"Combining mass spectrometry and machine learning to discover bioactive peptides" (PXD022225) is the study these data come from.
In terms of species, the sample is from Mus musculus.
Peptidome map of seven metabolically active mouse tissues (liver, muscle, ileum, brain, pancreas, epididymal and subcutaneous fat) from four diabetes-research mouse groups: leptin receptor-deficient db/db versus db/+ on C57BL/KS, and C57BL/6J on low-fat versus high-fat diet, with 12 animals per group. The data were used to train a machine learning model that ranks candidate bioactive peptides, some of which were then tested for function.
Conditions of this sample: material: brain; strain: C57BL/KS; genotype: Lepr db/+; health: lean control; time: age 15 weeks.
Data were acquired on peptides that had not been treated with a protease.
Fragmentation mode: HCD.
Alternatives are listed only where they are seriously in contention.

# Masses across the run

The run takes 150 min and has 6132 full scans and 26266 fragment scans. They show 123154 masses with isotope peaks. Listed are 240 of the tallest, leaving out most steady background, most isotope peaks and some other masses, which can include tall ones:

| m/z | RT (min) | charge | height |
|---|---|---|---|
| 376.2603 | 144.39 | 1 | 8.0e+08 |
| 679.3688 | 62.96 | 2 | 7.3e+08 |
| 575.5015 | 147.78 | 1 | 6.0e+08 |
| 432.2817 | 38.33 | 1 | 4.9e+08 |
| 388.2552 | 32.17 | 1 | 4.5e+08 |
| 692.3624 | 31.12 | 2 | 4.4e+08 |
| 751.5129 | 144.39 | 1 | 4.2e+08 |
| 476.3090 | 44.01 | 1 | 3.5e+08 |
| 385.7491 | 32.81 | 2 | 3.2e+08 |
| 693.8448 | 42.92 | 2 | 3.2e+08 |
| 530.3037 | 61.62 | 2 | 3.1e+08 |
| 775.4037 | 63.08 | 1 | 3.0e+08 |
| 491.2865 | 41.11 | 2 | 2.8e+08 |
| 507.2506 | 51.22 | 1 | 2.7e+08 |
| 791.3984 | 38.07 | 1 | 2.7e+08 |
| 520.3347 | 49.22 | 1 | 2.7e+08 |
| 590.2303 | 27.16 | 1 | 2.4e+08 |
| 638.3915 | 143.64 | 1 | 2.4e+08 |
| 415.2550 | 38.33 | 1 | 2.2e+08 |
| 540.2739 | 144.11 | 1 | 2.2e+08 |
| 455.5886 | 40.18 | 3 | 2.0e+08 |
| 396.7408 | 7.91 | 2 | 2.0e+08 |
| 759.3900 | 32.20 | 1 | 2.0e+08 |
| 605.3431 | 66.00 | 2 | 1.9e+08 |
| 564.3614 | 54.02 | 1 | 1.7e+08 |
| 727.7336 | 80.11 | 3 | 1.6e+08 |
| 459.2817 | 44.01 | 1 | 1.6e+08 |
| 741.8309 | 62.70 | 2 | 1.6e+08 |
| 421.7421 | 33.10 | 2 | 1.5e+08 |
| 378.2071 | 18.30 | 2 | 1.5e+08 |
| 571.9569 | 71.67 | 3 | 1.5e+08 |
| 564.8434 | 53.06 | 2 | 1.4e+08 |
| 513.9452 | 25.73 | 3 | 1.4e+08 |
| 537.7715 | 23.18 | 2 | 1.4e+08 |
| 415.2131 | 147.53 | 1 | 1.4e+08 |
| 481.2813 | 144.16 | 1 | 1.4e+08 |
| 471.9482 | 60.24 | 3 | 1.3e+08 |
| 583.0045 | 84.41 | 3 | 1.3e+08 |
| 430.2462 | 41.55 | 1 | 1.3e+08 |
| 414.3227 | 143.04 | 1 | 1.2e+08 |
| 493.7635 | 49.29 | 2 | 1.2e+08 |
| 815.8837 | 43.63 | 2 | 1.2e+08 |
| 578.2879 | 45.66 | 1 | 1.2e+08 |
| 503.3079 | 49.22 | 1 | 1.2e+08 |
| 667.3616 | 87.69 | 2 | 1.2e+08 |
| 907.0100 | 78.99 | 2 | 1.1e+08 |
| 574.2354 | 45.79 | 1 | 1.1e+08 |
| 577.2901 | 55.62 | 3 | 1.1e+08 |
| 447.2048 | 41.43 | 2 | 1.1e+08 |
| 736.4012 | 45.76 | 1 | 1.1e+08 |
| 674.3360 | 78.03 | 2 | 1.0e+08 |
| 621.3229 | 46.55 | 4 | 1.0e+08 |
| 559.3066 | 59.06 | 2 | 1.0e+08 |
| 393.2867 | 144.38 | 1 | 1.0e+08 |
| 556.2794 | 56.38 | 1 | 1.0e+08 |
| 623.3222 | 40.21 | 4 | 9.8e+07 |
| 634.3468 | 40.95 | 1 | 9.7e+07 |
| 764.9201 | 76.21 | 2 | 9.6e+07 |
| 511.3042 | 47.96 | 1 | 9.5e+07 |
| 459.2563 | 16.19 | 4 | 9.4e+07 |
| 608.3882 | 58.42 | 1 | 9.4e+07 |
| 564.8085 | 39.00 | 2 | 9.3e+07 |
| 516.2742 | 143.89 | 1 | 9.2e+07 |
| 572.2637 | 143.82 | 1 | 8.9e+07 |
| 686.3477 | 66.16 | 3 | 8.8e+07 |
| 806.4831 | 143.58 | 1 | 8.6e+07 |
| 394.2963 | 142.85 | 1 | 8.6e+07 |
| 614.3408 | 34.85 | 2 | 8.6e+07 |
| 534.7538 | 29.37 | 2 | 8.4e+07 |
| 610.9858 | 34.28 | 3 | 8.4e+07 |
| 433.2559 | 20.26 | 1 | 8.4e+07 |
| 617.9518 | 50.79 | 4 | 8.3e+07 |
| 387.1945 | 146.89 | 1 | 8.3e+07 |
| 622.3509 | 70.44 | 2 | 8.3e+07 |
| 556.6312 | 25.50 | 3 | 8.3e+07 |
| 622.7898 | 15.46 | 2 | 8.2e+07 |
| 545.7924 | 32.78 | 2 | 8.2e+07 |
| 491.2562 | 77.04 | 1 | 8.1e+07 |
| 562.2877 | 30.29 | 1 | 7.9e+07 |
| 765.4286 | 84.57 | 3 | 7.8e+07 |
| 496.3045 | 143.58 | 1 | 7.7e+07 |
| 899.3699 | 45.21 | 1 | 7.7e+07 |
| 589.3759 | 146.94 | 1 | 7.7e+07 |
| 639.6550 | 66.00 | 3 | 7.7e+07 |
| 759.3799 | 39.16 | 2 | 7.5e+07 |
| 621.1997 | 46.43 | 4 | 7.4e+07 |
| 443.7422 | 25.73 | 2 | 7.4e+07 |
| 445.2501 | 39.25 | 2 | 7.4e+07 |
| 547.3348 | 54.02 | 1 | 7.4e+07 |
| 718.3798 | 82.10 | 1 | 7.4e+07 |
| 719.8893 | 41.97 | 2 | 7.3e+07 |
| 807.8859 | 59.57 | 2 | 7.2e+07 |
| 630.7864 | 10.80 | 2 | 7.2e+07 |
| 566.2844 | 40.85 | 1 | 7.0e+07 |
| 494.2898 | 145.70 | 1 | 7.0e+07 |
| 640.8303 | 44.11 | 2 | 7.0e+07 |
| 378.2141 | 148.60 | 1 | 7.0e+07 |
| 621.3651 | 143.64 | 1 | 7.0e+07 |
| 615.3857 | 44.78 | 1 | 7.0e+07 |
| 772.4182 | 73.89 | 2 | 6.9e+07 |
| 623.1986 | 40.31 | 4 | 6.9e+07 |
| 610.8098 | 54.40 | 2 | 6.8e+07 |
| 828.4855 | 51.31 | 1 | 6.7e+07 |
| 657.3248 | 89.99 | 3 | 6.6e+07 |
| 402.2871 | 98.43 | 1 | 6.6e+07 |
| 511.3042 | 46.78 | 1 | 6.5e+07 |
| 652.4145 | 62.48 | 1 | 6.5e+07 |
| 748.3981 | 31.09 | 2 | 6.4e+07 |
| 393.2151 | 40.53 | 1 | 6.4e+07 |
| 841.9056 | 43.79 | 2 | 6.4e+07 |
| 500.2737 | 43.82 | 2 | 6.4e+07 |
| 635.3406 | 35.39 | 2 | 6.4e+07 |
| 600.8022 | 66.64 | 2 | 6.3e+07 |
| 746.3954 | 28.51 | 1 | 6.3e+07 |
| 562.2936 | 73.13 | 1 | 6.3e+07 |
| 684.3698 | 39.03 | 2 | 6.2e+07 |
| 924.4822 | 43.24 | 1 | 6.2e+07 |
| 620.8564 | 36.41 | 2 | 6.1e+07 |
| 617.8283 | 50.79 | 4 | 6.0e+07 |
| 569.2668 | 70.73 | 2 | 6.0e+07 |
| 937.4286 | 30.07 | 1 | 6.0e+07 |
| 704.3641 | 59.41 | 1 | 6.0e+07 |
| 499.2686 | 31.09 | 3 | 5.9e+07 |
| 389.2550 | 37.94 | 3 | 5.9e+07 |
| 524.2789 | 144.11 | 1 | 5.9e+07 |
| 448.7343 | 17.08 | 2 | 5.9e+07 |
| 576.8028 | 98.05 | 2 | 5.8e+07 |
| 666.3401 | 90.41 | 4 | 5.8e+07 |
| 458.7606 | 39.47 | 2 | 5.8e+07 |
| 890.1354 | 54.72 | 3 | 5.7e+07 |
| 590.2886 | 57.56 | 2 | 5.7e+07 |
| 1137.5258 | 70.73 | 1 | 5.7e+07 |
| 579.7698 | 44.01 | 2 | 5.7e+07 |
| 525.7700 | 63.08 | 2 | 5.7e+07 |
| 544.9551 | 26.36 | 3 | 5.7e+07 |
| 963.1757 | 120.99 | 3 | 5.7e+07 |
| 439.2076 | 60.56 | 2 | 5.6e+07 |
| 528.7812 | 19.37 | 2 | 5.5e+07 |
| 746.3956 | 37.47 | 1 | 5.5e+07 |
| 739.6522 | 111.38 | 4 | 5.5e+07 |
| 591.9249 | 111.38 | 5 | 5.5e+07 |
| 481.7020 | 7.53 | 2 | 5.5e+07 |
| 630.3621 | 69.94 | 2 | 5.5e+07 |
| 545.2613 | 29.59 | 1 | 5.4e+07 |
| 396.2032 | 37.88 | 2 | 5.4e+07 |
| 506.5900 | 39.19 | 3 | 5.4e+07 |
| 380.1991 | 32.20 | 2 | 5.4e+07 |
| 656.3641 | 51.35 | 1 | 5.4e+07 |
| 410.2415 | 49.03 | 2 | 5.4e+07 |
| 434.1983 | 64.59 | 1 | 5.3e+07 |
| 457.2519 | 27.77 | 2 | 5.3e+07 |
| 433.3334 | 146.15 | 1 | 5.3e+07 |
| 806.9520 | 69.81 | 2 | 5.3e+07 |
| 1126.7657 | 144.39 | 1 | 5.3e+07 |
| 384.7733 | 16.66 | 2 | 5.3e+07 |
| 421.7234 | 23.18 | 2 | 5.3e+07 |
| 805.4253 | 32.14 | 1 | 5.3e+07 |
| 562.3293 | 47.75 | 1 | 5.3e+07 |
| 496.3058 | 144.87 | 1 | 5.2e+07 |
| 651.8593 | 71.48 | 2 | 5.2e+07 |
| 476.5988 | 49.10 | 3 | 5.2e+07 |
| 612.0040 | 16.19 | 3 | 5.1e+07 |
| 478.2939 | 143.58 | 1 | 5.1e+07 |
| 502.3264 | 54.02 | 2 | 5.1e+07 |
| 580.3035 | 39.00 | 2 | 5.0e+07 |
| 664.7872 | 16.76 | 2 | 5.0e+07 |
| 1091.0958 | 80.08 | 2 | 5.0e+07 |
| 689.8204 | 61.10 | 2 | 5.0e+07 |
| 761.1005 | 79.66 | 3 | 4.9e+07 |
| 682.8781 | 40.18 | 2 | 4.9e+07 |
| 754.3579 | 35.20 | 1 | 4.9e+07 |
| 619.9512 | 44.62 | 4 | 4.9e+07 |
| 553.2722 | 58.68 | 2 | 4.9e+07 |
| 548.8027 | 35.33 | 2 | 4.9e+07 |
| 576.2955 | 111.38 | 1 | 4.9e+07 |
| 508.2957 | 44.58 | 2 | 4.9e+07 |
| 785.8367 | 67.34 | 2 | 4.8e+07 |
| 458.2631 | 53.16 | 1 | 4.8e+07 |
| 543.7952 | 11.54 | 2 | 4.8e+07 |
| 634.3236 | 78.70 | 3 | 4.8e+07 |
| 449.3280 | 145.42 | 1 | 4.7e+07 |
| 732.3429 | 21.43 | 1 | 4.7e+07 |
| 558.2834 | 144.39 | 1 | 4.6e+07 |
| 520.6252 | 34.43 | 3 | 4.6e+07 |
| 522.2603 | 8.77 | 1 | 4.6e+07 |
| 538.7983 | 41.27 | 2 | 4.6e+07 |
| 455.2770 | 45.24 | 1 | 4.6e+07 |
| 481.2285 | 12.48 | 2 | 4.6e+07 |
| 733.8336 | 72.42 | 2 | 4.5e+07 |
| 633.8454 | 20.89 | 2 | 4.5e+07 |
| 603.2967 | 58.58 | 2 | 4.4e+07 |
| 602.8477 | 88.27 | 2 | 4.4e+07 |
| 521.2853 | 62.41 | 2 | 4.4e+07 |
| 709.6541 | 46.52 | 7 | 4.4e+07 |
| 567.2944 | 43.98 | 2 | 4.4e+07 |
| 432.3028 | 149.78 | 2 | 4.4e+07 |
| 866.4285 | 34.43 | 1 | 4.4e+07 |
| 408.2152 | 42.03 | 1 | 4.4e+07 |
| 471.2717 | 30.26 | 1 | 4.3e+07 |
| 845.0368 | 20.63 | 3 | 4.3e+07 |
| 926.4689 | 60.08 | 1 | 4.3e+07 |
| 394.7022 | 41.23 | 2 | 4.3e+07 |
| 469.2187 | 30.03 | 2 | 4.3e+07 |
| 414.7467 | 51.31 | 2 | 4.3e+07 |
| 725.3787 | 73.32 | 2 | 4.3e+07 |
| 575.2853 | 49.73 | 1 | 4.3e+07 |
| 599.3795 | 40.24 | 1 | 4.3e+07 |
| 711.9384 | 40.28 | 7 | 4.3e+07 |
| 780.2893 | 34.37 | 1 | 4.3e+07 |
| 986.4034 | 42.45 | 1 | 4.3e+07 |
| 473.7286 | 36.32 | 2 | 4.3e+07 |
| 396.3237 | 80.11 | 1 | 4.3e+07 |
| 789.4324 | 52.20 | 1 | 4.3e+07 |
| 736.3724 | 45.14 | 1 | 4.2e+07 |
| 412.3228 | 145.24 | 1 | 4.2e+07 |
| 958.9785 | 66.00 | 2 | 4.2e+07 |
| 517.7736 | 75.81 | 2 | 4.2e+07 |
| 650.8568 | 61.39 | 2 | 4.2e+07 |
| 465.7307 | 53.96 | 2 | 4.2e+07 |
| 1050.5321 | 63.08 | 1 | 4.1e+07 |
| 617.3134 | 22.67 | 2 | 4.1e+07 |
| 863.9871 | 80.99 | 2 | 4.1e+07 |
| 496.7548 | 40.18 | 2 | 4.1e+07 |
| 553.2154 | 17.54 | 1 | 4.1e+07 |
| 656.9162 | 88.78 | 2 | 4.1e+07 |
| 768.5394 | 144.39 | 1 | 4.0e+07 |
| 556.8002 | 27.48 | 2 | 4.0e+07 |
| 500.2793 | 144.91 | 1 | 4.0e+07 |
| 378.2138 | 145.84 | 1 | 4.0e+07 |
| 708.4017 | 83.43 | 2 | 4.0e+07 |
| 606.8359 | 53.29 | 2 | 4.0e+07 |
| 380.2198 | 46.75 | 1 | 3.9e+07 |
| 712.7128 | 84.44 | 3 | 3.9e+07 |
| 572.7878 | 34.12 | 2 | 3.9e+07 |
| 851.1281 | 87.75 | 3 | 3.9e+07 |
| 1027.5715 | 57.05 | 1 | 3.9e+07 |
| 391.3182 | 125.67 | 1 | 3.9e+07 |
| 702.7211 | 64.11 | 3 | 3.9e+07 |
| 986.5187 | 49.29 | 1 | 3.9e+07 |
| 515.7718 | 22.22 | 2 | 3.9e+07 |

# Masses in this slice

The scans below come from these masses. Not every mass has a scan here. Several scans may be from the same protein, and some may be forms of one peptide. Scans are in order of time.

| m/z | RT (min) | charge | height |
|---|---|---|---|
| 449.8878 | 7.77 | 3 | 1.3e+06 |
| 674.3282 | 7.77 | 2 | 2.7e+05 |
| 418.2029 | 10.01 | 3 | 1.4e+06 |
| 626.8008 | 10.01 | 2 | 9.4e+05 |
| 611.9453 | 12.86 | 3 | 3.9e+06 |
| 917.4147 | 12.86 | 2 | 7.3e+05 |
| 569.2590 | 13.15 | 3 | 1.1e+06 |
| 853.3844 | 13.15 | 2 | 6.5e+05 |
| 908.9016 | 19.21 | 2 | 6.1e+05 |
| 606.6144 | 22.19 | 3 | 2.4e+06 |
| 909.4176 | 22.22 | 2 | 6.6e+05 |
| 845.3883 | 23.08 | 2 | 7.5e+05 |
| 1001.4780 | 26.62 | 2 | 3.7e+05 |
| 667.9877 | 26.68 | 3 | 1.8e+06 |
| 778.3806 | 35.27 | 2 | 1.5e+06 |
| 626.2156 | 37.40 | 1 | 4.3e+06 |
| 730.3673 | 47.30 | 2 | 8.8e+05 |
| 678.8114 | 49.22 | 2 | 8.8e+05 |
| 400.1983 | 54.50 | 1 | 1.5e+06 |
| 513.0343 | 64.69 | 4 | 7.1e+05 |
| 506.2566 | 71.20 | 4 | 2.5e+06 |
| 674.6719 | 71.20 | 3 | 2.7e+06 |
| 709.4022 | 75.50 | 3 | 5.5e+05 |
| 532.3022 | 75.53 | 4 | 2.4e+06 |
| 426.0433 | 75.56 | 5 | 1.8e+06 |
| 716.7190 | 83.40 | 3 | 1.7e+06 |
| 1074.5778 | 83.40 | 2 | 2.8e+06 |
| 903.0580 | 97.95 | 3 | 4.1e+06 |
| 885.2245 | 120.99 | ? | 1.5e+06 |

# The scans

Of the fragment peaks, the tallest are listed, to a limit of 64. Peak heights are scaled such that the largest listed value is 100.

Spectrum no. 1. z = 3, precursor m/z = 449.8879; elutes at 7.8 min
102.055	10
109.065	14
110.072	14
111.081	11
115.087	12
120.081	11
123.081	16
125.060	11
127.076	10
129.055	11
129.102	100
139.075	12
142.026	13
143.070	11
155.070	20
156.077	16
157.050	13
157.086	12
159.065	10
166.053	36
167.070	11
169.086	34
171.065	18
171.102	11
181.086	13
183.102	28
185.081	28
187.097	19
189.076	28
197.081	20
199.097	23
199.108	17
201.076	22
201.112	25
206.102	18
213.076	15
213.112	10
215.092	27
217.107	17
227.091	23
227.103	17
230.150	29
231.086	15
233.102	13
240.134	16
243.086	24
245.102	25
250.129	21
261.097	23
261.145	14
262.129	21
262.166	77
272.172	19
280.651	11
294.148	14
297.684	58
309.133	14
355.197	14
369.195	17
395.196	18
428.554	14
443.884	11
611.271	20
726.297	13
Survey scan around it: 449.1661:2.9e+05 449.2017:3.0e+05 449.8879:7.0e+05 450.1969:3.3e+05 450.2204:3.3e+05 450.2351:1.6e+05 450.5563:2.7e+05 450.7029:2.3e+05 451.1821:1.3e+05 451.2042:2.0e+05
ID: PEKPVADSETKM[Oxidation]
Confidence: fairly confident
Source protein: Excitatory amino acid transporter 1 (Slc1a3, P56564)
Peak labels:
m/z 102.055: immonium E
m/z 166.053: y(1)
m/z 199.108: a(2)
m/z 227.103: b(2)
m/z 230.150: y(2)-64
m/z 294.148: y(2)
m/z 355.197: b(3)
m/z 369.195: b(7)^2
m/z 395.196: y(3)
m/z 428.554: precursor-64^3
m/z 443.884: precursor-18^3
m/z 611.271: y(5)
m/z 726.297: y(6)

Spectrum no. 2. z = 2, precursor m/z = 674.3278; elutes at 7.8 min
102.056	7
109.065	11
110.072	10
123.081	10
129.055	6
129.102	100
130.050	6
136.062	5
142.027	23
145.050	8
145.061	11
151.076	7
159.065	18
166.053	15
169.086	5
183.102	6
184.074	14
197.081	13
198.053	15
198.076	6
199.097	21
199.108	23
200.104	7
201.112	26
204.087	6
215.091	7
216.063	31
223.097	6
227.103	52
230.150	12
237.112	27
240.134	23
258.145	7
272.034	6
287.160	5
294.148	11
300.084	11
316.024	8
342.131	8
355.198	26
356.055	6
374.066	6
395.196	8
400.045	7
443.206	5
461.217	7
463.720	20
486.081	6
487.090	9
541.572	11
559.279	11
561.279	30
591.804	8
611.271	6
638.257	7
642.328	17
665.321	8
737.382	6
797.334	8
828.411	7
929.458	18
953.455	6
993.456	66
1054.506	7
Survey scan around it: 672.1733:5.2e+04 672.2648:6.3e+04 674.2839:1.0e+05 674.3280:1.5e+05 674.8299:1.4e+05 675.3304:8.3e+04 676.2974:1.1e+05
The same neutral mass as scan 1, at another charge and at about the same time. The peaks in common include scan 1's b(2), b(3), y(1), y(2), y(3) and y(5).
ID: PEKPVADSETKM[Oxidation]
Confidence: confident
Source protein: Excitatory amino acid transporter 1 (Slc1a3, P56564)
Peak labels:
m/z 102.056: immonium E
m/z 166.053: y(1)
m/z 199.108: a(2)
m/z 227.103: b(2)
m/z 230.150: y(2)-64
m/z 294.148: y(2)
m/z 355.198: b(3)
m/z 395.196: y(3)
m/z 561.279: y(10)^2
m/z 591.804: b(11)^2
m/z 611.271: y(5)
m/z 642.328: precursor-64^2
m/z 665.321: precursor-18^2
m/z 737.382: b(7)
m/z 797.334: y(7)
m/z 929.458: y(9)-64
m/z 953.455: b(9)
m/z 993.456: y(9)
m/z 1054.506: b(10)

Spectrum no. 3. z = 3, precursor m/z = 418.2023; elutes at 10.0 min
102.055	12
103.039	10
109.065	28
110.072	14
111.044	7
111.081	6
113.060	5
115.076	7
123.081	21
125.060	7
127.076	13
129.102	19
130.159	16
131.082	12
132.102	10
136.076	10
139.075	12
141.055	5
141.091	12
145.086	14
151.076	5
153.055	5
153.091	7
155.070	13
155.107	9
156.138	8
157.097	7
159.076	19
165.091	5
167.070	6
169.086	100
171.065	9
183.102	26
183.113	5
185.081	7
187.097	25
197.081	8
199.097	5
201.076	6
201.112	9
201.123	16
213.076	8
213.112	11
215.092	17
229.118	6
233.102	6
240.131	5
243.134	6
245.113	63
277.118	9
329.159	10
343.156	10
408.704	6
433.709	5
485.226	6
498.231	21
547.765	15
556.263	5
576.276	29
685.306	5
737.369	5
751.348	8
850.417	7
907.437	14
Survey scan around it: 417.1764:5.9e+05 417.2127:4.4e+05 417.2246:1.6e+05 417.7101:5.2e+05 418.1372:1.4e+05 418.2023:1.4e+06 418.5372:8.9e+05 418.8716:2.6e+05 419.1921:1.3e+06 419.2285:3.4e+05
ID: TGVEEGARAHPE
Confidence: confident
Source protein: Disintegrin and metalloproteinase domain-containing protein 10 (Adam10, O35598)
Peak labels:
m/z 102.055: immonium E
m/z 110.072: immonium H
m/z 131.082: a(2)
m/z 159.076: b(2)
m/z 245.113: y(2)
m/z 433.709: y(8)^2
m/z 498.231: y(9)^2
m/z 547.765: y(10)^2
m/z 576.276: y(11)^2
m/z 737.369: y(7)

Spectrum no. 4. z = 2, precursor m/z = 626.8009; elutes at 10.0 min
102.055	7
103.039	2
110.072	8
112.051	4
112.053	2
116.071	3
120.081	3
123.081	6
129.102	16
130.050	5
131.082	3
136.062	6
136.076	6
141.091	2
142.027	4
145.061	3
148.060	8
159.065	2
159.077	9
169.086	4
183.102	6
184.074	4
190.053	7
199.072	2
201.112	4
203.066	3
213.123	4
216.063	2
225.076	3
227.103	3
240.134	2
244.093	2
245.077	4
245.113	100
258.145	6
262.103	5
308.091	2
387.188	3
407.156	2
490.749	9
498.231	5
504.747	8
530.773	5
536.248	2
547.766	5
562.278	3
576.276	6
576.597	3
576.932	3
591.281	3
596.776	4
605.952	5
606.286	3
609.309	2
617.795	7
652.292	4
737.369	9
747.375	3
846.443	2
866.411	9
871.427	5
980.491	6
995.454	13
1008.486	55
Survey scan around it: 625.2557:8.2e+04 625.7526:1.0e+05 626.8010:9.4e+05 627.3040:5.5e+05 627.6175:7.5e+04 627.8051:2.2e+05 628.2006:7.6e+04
The same neutral mass as scan 3, in a different charge state and at about the same time. Recurring here: that scan's b(2), y(2), y(7), y(9)^2, y(10)^2 and y(11)^2.
ID: TGVEEGARAHPE
Confidence: confident
Source protein: Disintegrin and metalloproteinase domain-containing protein 10 (Adam10, O35598)
Peak labels:
m/z 102.055: immonium E
m/z 110.072: immonium H
m/z 130.050: y(1)-18
m/z 131.082: a(2)
m/z 148.060: y(1)
m/z 159.077: b(2)
m/z 227.103: y(2)-18
m/z 240.134: b(3)-18
m/z 245.113: y(2)
m/z 258.145: b(3)
m/z 387.188: b(4)
m/z 498.231: y(9)^2
m/z 504.747: b(10)^2
m/z 547.766: y(10)^2
m/z 576.276: y(11)^2
m/z 609.309: y(5)
m/z 617.795: precursor-18^2
m/z 737.369: y(7)
m/z 866.411: y(8)
m/z 871.427: b(9)
m/z 980.491: a(10)
m/z 995.454: y(9)
m/z 1008.486: b(10)

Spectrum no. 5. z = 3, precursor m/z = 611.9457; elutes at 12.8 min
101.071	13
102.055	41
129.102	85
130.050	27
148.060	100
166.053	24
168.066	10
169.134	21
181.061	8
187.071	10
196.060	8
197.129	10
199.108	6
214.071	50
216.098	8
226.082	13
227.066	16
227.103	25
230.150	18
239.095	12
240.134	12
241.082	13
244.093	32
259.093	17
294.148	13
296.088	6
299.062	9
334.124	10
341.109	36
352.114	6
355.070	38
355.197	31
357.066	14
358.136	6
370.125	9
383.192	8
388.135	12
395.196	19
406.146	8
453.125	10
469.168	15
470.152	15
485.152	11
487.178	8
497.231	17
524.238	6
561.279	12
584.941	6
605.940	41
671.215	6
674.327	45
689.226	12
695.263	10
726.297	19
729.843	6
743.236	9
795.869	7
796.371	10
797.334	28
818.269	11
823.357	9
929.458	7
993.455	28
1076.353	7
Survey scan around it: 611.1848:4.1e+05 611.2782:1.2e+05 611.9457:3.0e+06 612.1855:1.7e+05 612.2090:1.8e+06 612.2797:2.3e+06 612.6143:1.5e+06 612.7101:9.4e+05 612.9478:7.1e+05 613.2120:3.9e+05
Relative to scan 1, the neutral mass is about 486.17 Da heavier. Shared peaks include scan 1's y(1), y(2), y(3) and y(6).
ID: QDNEPEKPVADSETKM[Oxidation]
Confidence: confident
Source protein: Excitatory amino acid transporter 1 (Slc1a3, P56564)
Peak labels:
m/z 101.071: a(1)
m/z 102.055: immonium E
m/z 166.053: y(1)
m/z 216.098: a(2)
m/z 226.082: b(2)-18
m/z 227.066: b(2)-17
m/z 230.150: y(2)-64
m/z 244.093: b(2)
m/z 294.148: y(2)
m/z 341.109: b(3)-17
m/z 355.197: int(PEK)
m/z 358.136: b(3)
m/z 383.192: int(PVAD)
m/z 395.196: y(3)
m/z 469.168: b(4)-18
m/z 470.152: b(4)-17
m/z 487.178: b(4)
m/z 497.231: y(9)^2
m/z 524.238: y(4)
m/z 561.279: y(10)^2
m/z 605.940: precursor-18^3
m/z 674.327: y(12)^2
m/z 695.263: b(6)-18
m/z 726.297: y(6)
m/z 729.843: y(13)-18^2
m/z 795.869: y(14)^2
m/z 796.371: y(14)^2 M+1
m/z 797.334: y(7)
m/z 823.357: b(7)-18
m/z 929.458: y(9)-64
m/z 993.455: y(9)

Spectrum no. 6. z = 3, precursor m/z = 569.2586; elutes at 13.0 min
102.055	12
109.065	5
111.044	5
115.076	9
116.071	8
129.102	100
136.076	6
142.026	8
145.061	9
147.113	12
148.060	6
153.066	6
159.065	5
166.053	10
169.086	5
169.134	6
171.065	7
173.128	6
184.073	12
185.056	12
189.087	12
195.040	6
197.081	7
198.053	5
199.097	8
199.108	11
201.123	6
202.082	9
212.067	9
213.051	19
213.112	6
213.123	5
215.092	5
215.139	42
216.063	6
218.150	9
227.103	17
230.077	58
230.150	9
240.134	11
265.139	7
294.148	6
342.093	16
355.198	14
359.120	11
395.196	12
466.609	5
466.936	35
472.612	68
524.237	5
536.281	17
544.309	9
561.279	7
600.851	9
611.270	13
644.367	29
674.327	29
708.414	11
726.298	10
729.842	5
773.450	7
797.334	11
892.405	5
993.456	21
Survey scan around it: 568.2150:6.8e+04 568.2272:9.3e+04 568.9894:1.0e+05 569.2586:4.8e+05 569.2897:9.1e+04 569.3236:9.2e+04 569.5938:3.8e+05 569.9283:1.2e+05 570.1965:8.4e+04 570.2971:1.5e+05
Relative to scan 5, the neutral mass is about 128.06 Da lighter. Shared peaks include scan 5's y(2), y(3), y(4), y(6), y(7), y(9), y(10)^2 and y(12)^2. Shifted by that mass: scan 5's b(3) to 230.077 (b(2) here), b(4) to 359.120 (b(3) here).
ID: DNEPEKPVADSETKM[Oxidation]
Confidence: confident
Source protein: Excitatory amino acid transporter 1 (Slc1a3, P56564)
Peak labels:
m/z 102.055: immonium E
m/z 166.053: y(1)
m/z 202.082: a(2)
m/z 212.067: b(2)-18
m/z 213.051: b(2)-17
m/z 230.077: b(2)
m/z 230.150: y(2)-64
m/z 294.148: y(2)
m/z 342.093: b(3)-17
m/z 355.198: int(PEK)
m/z 359.120: b(3)
m/z 395.196: y(3)
m/z 524.237: y(4)
m/z 561.279: y(10)^2
m/z 611.270: y(5)
m/z 674.327: y(12)^2
m/z 726.298: y(6)
m/z 729.842: y(13)-18^2
m/z 797.334: y(7)
m/z 892.405: b(8)-17
m/z 993.456: y(9)

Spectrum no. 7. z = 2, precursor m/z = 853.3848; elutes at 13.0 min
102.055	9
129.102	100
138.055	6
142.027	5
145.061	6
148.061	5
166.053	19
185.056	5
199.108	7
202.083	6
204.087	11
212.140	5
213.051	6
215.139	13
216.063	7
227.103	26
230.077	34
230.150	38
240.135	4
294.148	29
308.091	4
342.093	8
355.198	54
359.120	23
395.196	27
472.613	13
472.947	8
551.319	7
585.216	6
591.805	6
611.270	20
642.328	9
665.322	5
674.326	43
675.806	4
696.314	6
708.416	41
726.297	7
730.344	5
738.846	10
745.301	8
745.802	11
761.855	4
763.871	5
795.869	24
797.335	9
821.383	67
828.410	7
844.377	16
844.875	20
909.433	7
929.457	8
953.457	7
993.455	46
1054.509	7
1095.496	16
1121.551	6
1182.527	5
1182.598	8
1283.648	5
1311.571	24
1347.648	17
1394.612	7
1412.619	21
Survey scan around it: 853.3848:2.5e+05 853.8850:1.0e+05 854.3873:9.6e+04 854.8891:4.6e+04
Same neutral mass as scan 6, at another charge and at about the same time. The peaks in common include that scan's y(1), y(2), y(3), y(5), y(6), y(7), y(9) and y(12)^2.
ID: DNEPEKPVADSETKM[Oxidation]
Confidence: confident
Source protein: Excitatory amino acid transporter 1 (Slc1a3, P56564)
Peak labels:
m/z 102.055: immonium E
m/z 166.053: y(1)
m/z 199.108: int(EP-28)
m/z 202.083: a(2)
m/z 213.051: b(2)-17
m/z 227.103: int(EP)
m/z 230.077: b(2)
m/z 230.150: y(2)-64
m/z 294.148: y(2)
m/z 342.093: b(3)-17
m/z 355.198: int(PEK)
m/z 359.120: b(3)
m/z 395.196: y(3)
m/z 551.319: int(PEKPV)
m/z 585.216: b(5)
m/z 611.270: y(5)
m/z 642.328: y(12)-64^2
m/z 665.322: y(12)-18^2
m/z 674.326: y(12)^2
m/z 726.297: y(6)
m/z 738.846: y(13)^2
m/z 761.855: b(14)-18^2
m/z 763.871: y(14)-64^2
m/z 795.869: y(14)^2
m/z 797.335: y(7)
m/z 821.383: precursor-64^2
m/z 844.377: precursor-18^2
m/z 844.875: precursor-17^2
m/z 909.433: b(8)
m/z 929.457: y(9)-64
m/z 993.455: y(9)
m/z 1095.496: b(10)
m/z 1121.551: y(10)
m/z 1182.527: b(11)
m/z 1283.648: y(12)-64
m/z 1311.571: b(12)
m/z 1347.648: y(12)
m/z 1394.612: b(13)-18
m/z 1412.619: b(13)

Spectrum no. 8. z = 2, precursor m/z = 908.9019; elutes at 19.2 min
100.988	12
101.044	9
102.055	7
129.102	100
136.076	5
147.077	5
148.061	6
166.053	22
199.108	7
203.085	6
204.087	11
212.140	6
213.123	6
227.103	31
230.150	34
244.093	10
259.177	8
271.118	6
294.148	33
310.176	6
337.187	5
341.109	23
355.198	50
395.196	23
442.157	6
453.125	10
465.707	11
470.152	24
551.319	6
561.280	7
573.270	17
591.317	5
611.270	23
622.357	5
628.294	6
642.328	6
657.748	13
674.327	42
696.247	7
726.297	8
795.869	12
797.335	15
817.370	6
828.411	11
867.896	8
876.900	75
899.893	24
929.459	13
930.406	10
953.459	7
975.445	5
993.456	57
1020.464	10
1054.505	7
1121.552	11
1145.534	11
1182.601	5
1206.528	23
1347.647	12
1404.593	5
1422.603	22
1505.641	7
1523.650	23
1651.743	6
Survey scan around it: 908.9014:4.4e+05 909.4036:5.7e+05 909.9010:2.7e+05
Compared with scan 5, this peptide measures about 17.03 Da lighter. The peaks in common include that scan's y(2), y(3), y(6), y(7), y(9), y(10)^2, y(12)^2 and y(14)^2. Shifted by that mass: that scan's b(3) to 341.109, b(4) to 470.152.
ID: [Gln->pyro-Glu]-QDNEPEKPVADSETKM[Oxidation]
Confidence: confident
Source protein: Excitatory amino acid transporter 1 (Slc1a3, P56564)
Peak labels:
m/z 102.055: immonium E
m/z 166.053: y(1)
m/z 199.108: int(EP-28)
m/z 227.103: int(EP)
m/z 230.150: y(2)-64
m/z 244.093: int(NE)
m/z 294.148: y(2)
m/z 337.187: int(PEK-18)
m/z 341.109: b(3)
m/z 355.198: int(PEK)
m/z 395.196: y(3)
m/z 442.157: a(4)
m/z 453.125: b(4)-17
m/z 470.152: b(4)
m/z 551.319: int(PEKPV)
m/z 561.280: y(10)^2
m/z 611.270: y(5)
m/z 622.357: int(PEKPVA)
m/z 642.328: y(12)-64^2
m/z 674.327: y(12)^2
m/z 696.247: b(6)
m/z 726.297: y(6)
m/z 795.869: y(14)^2
m/z 797.335: y(7)
m/z 817.370: b(15)-18^2
m/z 876.900: precursor-64^2
m/z 899.893: precursor-18^2
m/z 929.459: y(9)-64
m/z 975.445: y(9)-18
m/z 993.456: y(9)
m/z 1020.464: b(9)
m/z 1121.552: y(10)
m/z 1206.528: b(11)
m/z 1347.647: y(12)
m/z 1404.593: b(13)-18
m/z 1422.603: b(13)
m/z 1505.641: b(14)-18
m/z 1523.650: b(14)
m/z 1651.743: b(15)

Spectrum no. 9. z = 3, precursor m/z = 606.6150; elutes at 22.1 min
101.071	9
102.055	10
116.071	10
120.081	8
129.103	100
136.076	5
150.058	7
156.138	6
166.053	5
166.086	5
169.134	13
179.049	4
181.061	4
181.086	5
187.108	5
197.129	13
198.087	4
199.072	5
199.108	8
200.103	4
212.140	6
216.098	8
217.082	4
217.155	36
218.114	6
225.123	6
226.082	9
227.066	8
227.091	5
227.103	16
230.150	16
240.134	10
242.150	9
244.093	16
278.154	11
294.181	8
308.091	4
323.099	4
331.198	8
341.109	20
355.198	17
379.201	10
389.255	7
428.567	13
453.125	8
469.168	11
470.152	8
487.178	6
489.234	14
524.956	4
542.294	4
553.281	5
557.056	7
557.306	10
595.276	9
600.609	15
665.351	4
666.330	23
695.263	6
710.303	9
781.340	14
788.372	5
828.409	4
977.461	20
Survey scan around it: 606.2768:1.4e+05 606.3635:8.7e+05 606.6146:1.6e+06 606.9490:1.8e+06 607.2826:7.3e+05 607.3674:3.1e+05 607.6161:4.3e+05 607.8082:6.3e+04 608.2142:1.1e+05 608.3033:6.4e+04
Relative to scan 5, the neutral mass is about 15.99 Da lighter. The peaks in common include scan 5's b(2) and b(4). Moved by the same mass: that scan's y(1) to 150.058, y(2) to 278.154, y(3) to 379.201, y(6) to 710.303, y(7) to 781.340.
ID: QDNEPEKPVADSETKM
Confidence: confident
Source protein: Excitatory amino acid transporter 1 (Slc1a3, P56564)
Peak labels:
m/z 101.071: a(1)
m/z 102.055: immonium E
m/z 150.058: y(1)
m/z 216.098: a(2)
m/z 226.082: b(2)-18
m/z 227.066: b(2)-17
m/z 244.093: b(2)
m/z 278.154: y(2)
m/z 341.109: b(3)-17
m/z 355.198: int(PEK)
m/z 379.201: y(3)
m/z 469.168: b(4)-18
m/z 470.152: b(4)-17
m/z 487.178: b(4)
m/z 489.234: y(9)^2
m/z 553.281: y(10)^2
m/z 595.276: y(5)
m/z 600.609: precursor-18^3
m/z 666.330: y(12)^2
m/z 695.263: b(6)-18
m/z 710.303: y(6)
m/z 781.340: y(7)
m/z 977.461: y(9)

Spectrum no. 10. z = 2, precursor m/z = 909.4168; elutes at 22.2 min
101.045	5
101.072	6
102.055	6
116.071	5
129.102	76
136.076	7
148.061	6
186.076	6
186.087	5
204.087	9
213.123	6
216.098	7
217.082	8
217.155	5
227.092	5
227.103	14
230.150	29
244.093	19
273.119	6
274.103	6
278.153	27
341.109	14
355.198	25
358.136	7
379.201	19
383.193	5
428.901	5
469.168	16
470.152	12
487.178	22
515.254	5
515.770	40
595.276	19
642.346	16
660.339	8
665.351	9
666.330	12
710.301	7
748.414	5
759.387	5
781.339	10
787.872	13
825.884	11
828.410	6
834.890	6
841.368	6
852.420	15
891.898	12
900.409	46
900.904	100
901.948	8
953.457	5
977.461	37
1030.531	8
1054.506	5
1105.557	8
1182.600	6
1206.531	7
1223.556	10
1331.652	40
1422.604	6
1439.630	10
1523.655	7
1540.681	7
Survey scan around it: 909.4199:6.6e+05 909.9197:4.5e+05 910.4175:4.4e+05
Same neutral mass as scan 9, in a different charge state and at about the same time. Shared peaks include scan 9's b(4), y(2), y(3), y(5), y(6), y(7), y(9) and y(12)^2.
ID: QDNEPEKPVADSETKM
Confidence: confident
Source protein: Excitatory amino acid transporter 1 (Slc1a3, P56564)
Peak labels:
m/z 101.072: a(1)
m/z 102.055: immonium E
m/z 216.098: a(2)
m/z 217.082: int(SE)
m/z 227.103: int(EP)
m/z 230.150: int(TK)
m/z 244.093: b(2)
m/z 274.103: int(ADS)
m/z 278.153: y(2)
m/z 341.109: b(3)-17
m/z 355.198: int(PEK)
m/z 358.136: b(3)
m/z 379.201: y(3)
m/z 383.193: int(PVAD)
m/z 469.168: b(4)-18
m/z 470.152: b(4)-17
m/z 487.178: b(4)
m/z 595.276: y(5)
m/z 666.330: y(12)^2
m/z 710.301: y(6)
m/z 781.339: y(7)
m/z 787.872: y(14)^2
m/z 825.884: b(15)-18^2
m/z 834.890: b(15)^2
m/z 841.368: b(7)
m/z 900.409: precursor-18^2
m/z 900.904: precursor-17^2
m/z 977.461: y(9)
m/z 1105.557: y(10)
m/z 1206.531: b(11)-17
m/z 1223.556: b(11)
m/z 1331.652: y(12)
m/z 1422.604: b(13)-17
m/z 1439.630: b(13)
m/z 1523.655: b(14)-17
m/z 1540.681: b(14)

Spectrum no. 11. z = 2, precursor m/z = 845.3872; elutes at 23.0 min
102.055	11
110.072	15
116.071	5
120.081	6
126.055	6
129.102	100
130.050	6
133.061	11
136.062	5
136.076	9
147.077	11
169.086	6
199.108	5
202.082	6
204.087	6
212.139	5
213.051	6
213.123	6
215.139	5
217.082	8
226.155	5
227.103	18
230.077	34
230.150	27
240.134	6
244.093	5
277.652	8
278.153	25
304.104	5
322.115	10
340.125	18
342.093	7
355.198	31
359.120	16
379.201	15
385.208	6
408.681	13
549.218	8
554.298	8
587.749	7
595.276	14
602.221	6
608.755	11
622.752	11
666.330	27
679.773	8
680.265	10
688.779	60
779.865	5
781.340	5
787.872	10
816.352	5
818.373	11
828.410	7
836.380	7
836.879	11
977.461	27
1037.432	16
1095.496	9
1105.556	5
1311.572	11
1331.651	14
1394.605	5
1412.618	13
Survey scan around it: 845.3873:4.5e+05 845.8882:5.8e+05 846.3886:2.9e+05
Compared with scan 6, the neutral mass is about 15.99 Da lighter. The peaks in common include that scan's b(2) and b(3). Moved by the same mass: scan 6's y(2) to 278.153, y(3) to 379.201, y(5) to 595.276, y(7) to 781.340, y(9) to 977.461.
ID: DNEPEKPVADSETKM
Confidence: confident
Source protein: Excitatory amino acid transporter 1 (Slc1a3, P56564)
Peak labels:
m/z 102.055: immonium E
m/z 202.082: a(2)
m/z 213.051: b(2)-17
m/z 230.077: b(2)
m/z 278.153: y(2)
m/z 342.093: b(3)-17
m/z 355.198: int(PEK)
m/z 359.120: b(3)
m/z 379.201: y(3)
m/z 595.276: y(5)
m/z 666.330: y(12)^2
m/z 781.340: y(7)
m/z 787.872: y(14)^2
m/z 836.380: precursor-18^2
m/z 836.879: precursor-17^2
m/z 977.461: y(9)
m/z 1095.496: b(10)
m/z 1105.556: y(10)
m/z 1311.572: b(12)
m/z 1331.651: y(12)
m/z 1394.605: b(13)-18
m/z 1412.618: b(13)

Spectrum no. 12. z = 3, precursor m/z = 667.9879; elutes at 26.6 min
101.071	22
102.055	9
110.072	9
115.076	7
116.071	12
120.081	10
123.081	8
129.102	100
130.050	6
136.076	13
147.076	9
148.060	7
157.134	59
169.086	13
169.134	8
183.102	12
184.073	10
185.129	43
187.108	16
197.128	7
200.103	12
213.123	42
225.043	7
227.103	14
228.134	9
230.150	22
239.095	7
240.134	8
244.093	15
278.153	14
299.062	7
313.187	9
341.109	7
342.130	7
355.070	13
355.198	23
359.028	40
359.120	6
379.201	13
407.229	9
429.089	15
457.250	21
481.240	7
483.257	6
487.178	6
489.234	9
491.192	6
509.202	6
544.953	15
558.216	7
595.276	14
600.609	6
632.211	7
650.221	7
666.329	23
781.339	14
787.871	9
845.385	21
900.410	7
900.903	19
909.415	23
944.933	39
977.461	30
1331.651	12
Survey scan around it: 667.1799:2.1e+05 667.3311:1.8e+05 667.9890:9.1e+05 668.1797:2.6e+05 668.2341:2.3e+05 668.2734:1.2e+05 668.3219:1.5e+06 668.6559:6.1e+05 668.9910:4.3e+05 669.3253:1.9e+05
Against scan 9, the neutral mass is about 184.12 Da heavier. Shared peaks include scan 9's y(2), y(3), y(5), y(7), y(9), y(9)^2 and y(12)^2.
ID: IAQDNEPEKPVADSETKM
Confidence: confident
Source protein: Excitatory amino acid transporter 1 (Slc1a3, P56564)
Peak labels:
m/z 101.071: immonium Q
m/z 102.055: immonium E
m/z 157.134: a(2)
m/z 185.129: b(2)
m/z 278.153: y(2)
m/z 313.187: b(3)
m/z 341.109: int(DNE-18)
m/z 355.198: int(PEK)
m/z 359.120: int(DNE)
m/z 379.201: y(3)
m/z 487.178: int(QDNE)
m/z 489.234: y(9)^2
m/z 595.276: y(5)
m/z 666.329: y(12)^2
m/z 781.339: y(7)
m/z 787.871: y(14)^2
m/z 845.385: y(15)^2
m/z 900.410: y(16)-18^2
m/z 900.903: y(16)-17^2
m/z 909.415: y(16)^2
m/z 944.933: y(17)^2
m/z 977.461: y(9)
m/z 1331.651: y(12)

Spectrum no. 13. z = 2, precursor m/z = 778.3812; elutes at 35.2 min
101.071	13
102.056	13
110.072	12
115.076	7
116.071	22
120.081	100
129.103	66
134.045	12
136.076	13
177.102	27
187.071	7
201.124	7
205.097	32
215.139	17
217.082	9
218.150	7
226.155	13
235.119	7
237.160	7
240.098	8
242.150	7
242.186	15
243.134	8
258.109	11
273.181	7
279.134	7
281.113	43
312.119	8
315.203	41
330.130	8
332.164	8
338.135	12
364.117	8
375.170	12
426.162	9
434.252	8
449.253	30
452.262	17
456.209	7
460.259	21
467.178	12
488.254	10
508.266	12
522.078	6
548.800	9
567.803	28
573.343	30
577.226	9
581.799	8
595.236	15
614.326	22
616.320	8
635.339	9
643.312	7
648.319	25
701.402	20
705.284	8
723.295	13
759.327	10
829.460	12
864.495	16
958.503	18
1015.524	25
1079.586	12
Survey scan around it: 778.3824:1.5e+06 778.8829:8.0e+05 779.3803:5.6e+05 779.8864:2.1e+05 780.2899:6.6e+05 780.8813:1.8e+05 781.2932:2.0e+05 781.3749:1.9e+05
ID: [Acetyl]-ATDM[Oxidation]SQGELIHPKA
Confidence: fairly confident
Source protein: Heterochromatin protein 1-binding protein 3 (Hp1bp3, Q3TEA8)
Peak labels:
m/z 101.071: immonium Q
m/z 102.056: immonium E
m/z 110.072: immonium H
m/z 201.124: y(2)-17
m/z 218.150: y(2)
m/z 312.119: b(3)-18
m/z 315.203: y(3)
m/z 330.130: b(3)
m/z 434.252: y(4)-18
m/z 452.262: y(4)
m/z 864.495: y(8)
m/z 1079.586: y(10)

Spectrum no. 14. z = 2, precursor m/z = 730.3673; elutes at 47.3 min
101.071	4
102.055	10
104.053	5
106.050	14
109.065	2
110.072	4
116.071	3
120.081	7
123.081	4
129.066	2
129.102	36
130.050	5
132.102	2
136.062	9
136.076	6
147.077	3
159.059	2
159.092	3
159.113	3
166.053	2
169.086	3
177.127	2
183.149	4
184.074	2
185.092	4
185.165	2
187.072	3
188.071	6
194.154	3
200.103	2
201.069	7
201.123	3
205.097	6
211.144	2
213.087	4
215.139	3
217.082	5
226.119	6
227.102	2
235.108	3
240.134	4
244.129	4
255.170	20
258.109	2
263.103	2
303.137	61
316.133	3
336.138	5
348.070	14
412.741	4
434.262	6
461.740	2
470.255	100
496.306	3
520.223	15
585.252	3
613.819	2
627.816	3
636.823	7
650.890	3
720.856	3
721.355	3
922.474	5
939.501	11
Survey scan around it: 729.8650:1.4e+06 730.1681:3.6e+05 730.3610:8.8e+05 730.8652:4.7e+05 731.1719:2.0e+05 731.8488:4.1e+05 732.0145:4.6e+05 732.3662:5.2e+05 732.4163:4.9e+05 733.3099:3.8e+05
ID: no reliable match

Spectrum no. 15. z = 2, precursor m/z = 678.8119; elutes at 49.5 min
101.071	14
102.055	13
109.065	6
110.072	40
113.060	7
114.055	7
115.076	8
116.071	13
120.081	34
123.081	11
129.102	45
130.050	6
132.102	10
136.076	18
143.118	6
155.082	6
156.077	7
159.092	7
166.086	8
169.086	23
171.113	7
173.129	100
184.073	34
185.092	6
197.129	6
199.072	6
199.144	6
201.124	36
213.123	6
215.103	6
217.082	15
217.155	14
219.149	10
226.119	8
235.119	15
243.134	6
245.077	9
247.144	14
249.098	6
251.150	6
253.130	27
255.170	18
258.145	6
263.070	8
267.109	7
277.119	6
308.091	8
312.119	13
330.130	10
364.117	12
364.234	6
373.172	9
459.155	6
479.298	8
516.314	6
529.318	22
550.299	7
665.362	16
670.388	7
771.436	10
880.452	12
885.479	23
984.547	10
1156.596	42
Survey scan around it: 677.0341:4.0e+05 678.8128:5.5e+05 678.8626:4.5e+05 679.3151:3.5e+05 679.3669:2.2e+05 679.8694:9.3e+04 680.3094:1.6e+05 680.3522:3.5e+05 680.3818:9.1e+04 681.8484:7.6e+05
Compared with scan 13, this peptide measures about 199.14 Da lighter. The peaks in common include that scan's b(3). Moved by the same mass: that scan's y(4) to 253.130 (y(2) here), y(8) to 665.362 (y(6) here), y(10) to 880.452 (y(8) here).
ID: [Acetyl]-ATDM[Oxidation]SQGELIHP
Confidence: confident
Source protein: Heterochromatin protein 1-binding protein 3 (Hp1bp3, Q3TEA8)
Peak labels:
m/z 101.071: immonium Q
m/z 102.055: immonium E
m/z 110.072: immonium H
m/z 114.055: b(1)
m/z 116.071: y(1)
m/z 215.103: b(2)
m/z 235.119: y(2)-18
m/z 253.130: y(2)
m/z 312.119: b(3)-18
m/z 330.130: b(3)
m/z 459.155: b(4)-18
m/z 479.298: y(4)
m/z 665.362: y(6)
m/z 880.452: y(8)
Probably mixed in: TVGDVNTDRPGLL, charge 2, m/z 678.86; its peaks: y(1) 132.102, b(2) 201.124, b(3) 258.145, b(4) 373.172, y(6) 670.388, y(7) 771.436, y(8) 885.479, y(9) 984.547, y(11) 1156.596

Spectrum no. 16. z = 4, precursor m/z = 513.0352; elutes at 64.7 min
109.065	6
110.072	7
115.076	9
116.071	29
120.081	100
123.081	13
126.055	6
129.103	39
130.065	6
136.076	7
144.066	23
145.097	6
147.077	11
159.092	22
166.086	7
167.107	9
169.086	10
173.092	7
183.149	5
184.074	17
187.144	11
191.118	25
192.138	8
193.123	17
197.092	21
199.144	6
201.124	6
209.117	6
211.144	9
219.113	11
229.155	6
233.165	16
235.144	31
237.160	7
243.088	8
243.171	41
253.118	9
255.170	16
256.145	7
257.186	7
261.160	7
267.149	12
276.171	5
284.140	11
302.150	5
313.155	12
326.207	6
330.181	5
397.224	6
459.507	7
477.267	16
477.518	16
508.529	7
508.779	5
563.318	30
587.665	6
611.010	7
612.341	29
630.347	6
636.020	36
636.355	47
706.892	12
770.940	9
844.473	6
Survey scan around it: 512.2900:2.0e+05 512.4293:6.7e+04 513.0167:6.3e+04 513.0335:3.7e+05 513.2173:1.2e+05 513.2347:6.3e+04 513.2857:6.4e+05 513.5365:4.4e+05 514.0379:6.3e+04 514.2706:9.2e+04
ID: [Acetyl]-TAFFKTLRNHWKKTTAG
Confidence: fairly confident
Source protein: Acylglycerol kinase, mitochondrial (Agk, Q9ESW4)
Peak labels:
m/z 110.072: immonium H
m/z 116.071: a(1)
m/z 120.081: immonium F
m/z 144.066: b(1)
m/z 147.077: y(2)
m/z 159.092: immonium W
m/z 197.092: b(2)-18
m/z 459.507: y(15)^4
m/z 477.267: y(5)
m/z 508.529: precursor-18^4
m/z 508.779: precursor-17^4
m/z 563.318: y(14)^3
m/z 612.341: y(15)^3
m/z 636.020: y(16)^3
m/z 636.355: y(16)^3 M+1
m/z 706.892: y(12)^2
m/z 770.940: y(13)^2
m/z 844.473: y(14)^2

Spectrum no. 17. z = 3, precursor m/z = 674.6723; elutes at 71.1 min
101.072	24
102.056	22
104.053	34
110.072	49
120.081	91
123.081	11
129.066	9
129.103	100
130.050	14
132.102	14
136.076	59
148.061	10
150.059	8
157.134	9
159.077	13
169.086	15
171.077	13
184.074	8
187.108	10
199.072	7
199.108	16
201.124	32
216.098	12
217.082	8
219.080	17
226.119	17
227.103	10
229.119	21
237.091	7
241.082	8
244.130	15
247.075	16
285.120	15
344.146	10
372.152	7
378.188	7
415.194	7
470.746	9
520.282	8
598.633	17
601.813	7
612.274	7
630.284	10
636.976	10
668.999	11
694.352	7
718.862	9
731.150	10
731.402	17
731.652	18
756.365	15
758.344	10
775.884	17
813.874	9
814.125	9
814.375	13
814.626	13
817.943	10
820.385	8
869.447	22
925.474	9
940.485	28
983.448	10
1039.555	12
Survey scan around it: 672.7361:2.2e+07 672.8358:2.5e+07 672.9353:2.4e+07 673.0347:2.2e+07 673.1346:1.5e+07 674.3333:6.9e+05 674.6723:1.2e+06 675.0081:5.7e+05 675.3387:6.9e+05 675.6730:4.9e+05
ID: LDDKNSFYVALERVSHE
Confidence: confident
Source protein: Guanine nucleotide exchange factor MSS4 (Rabif, Q91X96)
Peak labels:
m/z 102.056: immonium E
m/z 110.072: immonium H
m/z 120.081: immonium F
m/z 130.050: y(1)-18
m/z 136.076: immonium Y
m/z 148.061: y(1)
m/z 187.108: int(VS)
m/z 201.124: a(2)
m/z 229.119: b(2)
m/z 244.130: int(DK)
m/z 285.120: y(2)
m/z 344.146: b(3)
m/z 372.152: y(3)
m/z 470.746: y(8)^2
m/z 520.282: y(9)^2
m/z 598.633: y(15)^3
m/z 601.813: y(10)^2
m/z 636.976: y(16)^3
m/z 668.999: precursor-17^3
m/z 718.862: y(12)^2
m/z 756.365: y(6)
m/z 775.884: y(13)^2
m/z 820.385: b(7)
m/z 869.447: y(7)
m/z 940.485: y(8)
m/z 983.448: b(8)
m/z 1039.555: y(9)

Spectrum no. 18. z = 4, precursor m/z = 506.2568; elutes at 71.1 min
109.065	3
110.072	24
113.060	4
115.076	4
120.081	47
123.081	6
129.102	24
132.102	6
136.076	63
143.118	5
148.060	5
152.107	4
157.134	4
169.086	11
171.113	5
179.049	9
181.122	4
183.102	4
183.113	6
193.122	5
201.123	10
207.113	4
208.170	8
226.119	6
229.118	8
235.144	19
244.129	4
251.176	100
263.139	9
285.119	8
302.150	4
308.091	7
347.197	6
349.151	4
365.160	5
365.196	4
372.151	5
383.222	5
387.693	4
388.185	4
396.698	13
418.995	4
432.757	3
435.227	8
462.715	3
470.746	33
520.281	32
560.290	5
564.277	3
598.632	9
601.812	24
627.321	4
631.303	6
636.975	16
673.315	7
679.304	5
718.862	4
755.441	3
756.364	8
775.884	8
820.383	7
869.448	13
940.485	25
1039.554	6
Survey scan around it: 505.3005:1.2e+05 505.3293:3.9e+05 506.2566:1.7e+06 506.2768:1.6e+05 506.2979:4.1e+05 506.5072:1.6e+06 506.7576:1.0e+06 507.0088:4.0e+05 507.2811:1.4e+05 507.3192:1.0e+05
The same neutral mass as scan 17, in a different charge state and at about the same time. Recurring here: scan 17's y(8)^2, y(9), y(9)^2, y(10)^2, y(12)^2, y(13)^2, y(15)^3 and y(16)^3.
ID: LDDKNSFYVALERVSHE
Confidence: confident
Source protein: Guanine nucleotide exchange factor MSS4 (Rabif, Q91X96)
Peak labels:
m/z 110.072: immonium H
m/z 120.081: immonium F
m/z 136.076: immonium Y
m/z 143.118: int(VA-28)
m/z 148.060: y(1)
m/z 171.113: int(VA)
m/z 201.123: a(2)
m/z 229.118: b(2)
m/z 235.144: int(YV-28)
m/z 244.129: int(DK)
m/z 263.139: int(YV)
m/z 285.119: y(2)
m/z 349.151: int(NSF)
m/z 372.151: y(3)
m/z 435.227: y(7)^2
m/z 470.746: y(8)^2
m/z 520.281: y(9)^2
m/z 560.290: y(14)^3
m/z 598.632: y(15)^3
m/z 601.812: y(10)^2
m/z 627.321: y(5)
m/z 636.975: y(16)^3
m/z 673.315: b(6)
m/z 718.862: y(12)^2
m/z 756.364: y(6)
m/z 775.884: y(13)^2
m/z 820.383: b(7)
m/z 869.448: y(7)
m/z 940.485: y(8)
m/z 1039.554: y(9)

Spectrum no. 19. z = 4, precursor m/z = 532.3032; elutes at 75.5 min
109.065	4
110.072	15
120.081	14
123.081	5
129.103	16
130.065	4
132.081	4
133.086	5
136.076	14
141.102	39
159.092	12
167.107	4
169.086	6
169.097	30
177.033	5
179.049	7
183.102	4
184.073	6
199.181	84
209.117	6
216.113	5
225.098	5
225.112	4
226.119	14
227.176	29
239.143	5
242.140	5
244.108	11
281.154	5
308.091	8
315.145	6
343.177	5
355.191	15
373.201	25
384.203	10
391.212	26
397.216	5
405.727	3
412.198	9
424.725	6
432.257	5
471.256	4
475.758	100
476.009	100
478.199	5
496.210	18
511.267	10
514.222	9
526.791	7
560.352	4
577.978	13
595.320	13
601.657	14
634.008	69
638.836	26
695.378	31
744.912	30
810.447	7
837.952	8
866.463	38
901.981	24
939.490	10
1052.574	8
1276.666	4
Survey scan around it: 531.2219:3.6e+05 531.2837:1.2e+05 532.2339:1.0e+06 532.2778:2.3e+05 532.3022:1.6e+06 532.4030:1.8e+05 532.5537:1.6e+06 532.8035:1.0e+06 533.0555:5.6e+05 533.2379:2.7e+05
ID: LLPAGWVLSHLESYKKRE
Confidence: confident
Source protein: Cytochrome c oxidase subunit 8A, mitochondrial (Cox8a, Q64445)
Peak labels:
m/z 110.072: immonium H
m/z 136.076: immonium Y
m/z 141.102: int(PA-28)
m/z 159.092: immonium W
m/z 169.097: int(PA)
m/z 199.181: a(2)
m/z 216.113: int(GW-28)
m/z 225.098: int(SH)
m/z 226.119: int(PAG)
m/z 227.176: b(2)
m/z 244.108: int(GW)
m/z 315.145: int(AGW)
m/z 343.177: int(GWV)
m/z 397.216: y(9)^3
m/z 405.727: y(6)^2
m/z 412.198: int(PAGW)
m/z 432.257: y(3)
m/z 475.758: y(16)^4
m/z 476.009: y(16)^4 M+1
m/z 511.267: int(PAGWV)
m/z 526.791: y(8)^2
m/z 560.352: y(4)
m/z 577.978: y(14)^3
m/z 595.320: y(9)^2
m/z 601.657: y(15)^3
m/z 634.008: y(16)^3
m/z 638.836: y(10)^2
m/z 695.378: y(11)^2
m/z 744.912: y(12)^2
m/z 810.447: y(6)
m/z 837.952: y(13)^2
m/z 866.463: y(14)^2
m/z 901.981: y(15)^2
m/z 939.490: y(7)
m/z 1052.574: y(8)
m/z 1276.666: y(10)

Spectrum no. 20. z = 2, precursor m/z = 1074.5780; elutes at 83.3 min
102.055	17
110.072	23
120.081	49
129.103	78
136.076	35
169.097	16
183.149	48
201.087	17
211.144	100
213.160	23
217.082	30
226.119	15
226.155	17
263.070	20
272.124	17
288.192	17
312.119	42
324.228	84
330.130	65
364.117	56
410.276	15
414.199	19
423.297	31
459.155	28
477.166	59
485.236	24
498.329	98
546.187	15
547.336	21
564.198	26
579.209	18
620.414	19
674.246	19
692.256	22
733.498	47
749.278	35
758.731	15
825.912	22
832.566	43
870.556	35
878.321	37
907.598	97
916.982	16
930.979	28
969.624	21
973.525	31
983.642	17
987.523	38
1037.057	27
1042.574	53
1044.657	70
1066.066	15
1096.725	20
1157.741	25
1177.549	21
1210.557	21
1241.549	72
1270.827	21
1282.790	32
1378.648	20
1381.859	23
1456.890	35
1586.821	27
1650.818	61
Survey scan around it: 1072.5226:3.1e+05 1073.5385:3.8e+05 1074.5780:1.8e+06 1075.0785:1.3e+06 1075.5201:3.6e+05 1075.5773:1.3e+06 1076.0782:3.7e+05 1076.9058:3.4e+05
Relative to scan 13, the neutral mass is about 592.39 Da heavier. Recurring here: scan 13's b(3). Shifted by that mass: scan 13's y(3) to 907.598 (y(9) here), y(4) to 1044.657 (y(10) here), y(8) to 1456.890 (y(14) here).
ID: [Acetyl]-ATDM[Oxidation]SQGELIHPKALPLIVG
Confidence: confident
Source protein: Heterochromatin protein 1-binding protein 3 (Hp1bp3, Q3TEA8)
Peak labels:
m/z 102.055: immonium E
m/z 110.072: immonium H
m/z 183.149: int(LP-28)
m/z 211.144: int(LP)
m/z 213.160: int(IV)
m/z 217.082: int(TD)
m/z 226.155: int(PK)
m/z 263.070: int(DM[Oxidation])
m/z 288.192: y(3)
m/z 312.119: b(3)-18
m/z 324.228: int(LPL)
m/z 330.130: b(3)
m/z 364.117: int(TDM[Oxidation])
m/z 410.276: int(PKAL)
m/z 423.297: int(PLIV)
m/z 459.155: b(4)-18
m/z 477.166: b(4)
m/z 498.329: y(5)
m/z 546.187: b(5)-18
m/z 564.198: b(5)
m/z 620.414: int(PKALPL)
m/z 674.246: b(6)-18
m/z 692.256: b(6)
m/z 749.278: b(7)
m/z 825.912: b(15)^2
m/z 878.321: b(8)
m/z 907.598: y(9)
m/z 930.979: b(17)^2
m/z 987.523: b(18)^2
m/z 1037.057: b(19)^2
m/z 1042.574: precursor-64^2
m/z 1044.657: y(10)
m/z 1066.066: precursor-17^2
m/z 1157.741: y(11)
m/z 1177.549: b(11)-64
m/z 1241.549: b(11)
m/z 1270.827: y(12)
m/z 1381.859: y(13)-18
m/z 1456.890: y(14)
m/z 1586.821: b(15)-64
m/z 1650.818: b(15)

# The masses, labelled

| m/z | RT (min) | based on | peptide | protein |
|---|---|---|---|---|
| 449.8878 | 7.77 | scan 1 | PEKPVADSETKM[Oxidation] | Slc1a3 |
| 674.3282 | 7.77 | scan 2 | PEKPVADSETKM[Oxidation] | Slc1a3 |
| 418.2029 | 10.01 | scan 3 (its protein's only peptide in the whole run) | TGVEEGARAHPE | Adam10 (rests on one peptide) |
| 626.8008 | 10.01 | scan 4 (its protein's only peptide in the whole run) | TGVEEGARAHPE | Adam10 (rests on one peptide) |
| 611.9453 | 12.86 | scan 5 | QDNEPEKPVADSETKM[Oxidation] | Slc1a3 |
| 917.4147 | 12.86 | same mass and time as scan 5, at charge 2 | QDNEPEKPVADSETKM[Oxidation] | Slc1a3 |
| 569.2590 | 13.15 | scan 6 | DNEPEKPVADSETKM[Oxidation] | Slc1a3 |
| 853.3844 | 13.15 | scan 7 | DNEPEKPVADSETKM[Oxidation] | Slc1a3 |
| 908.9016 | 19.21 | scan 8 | [Gln->pyro-Glu]-QDNEPEKPVADSETKM[Oxidation] | Slc1a3 |
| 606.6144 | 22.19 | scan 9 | QDNEPEKPVADSETKM | Slc1a3 |
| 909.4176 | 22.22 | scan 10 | QDNEPEKPVADSETKM | Slc1a3 |
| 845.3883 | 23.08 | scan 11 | DNEPEKPVADSETKM | Slc1a3 |
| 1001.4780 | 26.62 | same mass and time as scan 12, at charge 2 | IAQDNEPEKPVADSETKM | Slc1a3 |
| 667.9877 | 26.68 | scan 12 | IAQDNEPEKPVADSETKM | Slc1a3 |
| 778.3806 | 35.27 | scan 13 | [Acetyl]-ATDM[Oxidation]SQGELIHPKA | Hp1bp3 |
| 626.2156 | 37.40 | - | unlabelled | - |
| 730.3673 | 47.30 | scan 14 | unlabelled | - |
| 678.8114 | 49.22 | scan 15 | [Acetyl]-ATDM[Oxidation]SQGELIHP | Hp1bp3 |
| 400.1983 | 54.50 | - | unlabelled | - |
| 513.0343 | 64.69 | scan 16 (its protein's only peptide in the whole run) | [Acetyl]-TAFFKTLRNHWKKTTAG | Agk (rests on one peptide) |
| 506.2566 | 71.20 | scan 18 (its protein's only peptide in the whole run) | LDDKNSFYVALERVSHE | Rabif (rests on one peptide) |
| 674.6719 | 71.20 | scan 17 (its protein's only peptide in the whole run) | LDDKNSFYVALERVSHE | Rabif (rests on one peptide) |
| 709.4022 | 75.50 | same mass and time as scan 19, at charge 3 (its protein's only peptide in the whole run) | LLPAGWVLSHLESYKKRE | Cox8a (rests on one peptide) |
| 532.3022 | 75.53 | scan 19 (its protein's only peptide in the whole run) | LLPAGWVLSHLESYKKRE | Cox8a (rests on one peptide) |
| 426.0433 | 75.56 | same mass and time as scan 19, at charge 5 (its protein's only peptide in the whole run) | LLPAGWVLSHLESYKKRE | Cox8a (rests on one peptide) |
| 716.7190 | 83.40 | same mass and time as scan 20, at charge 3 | [Acetyl]-ATDM[Oxidation]SQGELIHPKALPLIVG | Hp1bp3 |
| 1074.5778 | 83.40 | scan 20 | [Acetyl]-ATDM[Oxidation]SQGELIHPKALPLIVG | Hp1bp3 |
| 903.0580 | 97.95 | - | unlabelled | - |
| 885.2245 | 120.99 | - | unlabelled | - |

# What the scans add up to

- Scans 1, 2, 5, 6, 7, 8, 9, 10, 11 and 12: 4 peptides of Excitatory amino acid transporter 1 (Slc1a3, P56564). These scans cover residues 526-543 of its 543 residues.
- Scans 13, 15 and 20: 3 peptides of Heterochromatin protein 1-binding protein 3 (Hp1bp3, Q3TEA8). These scans cover residues 2-21 of its 554 residues.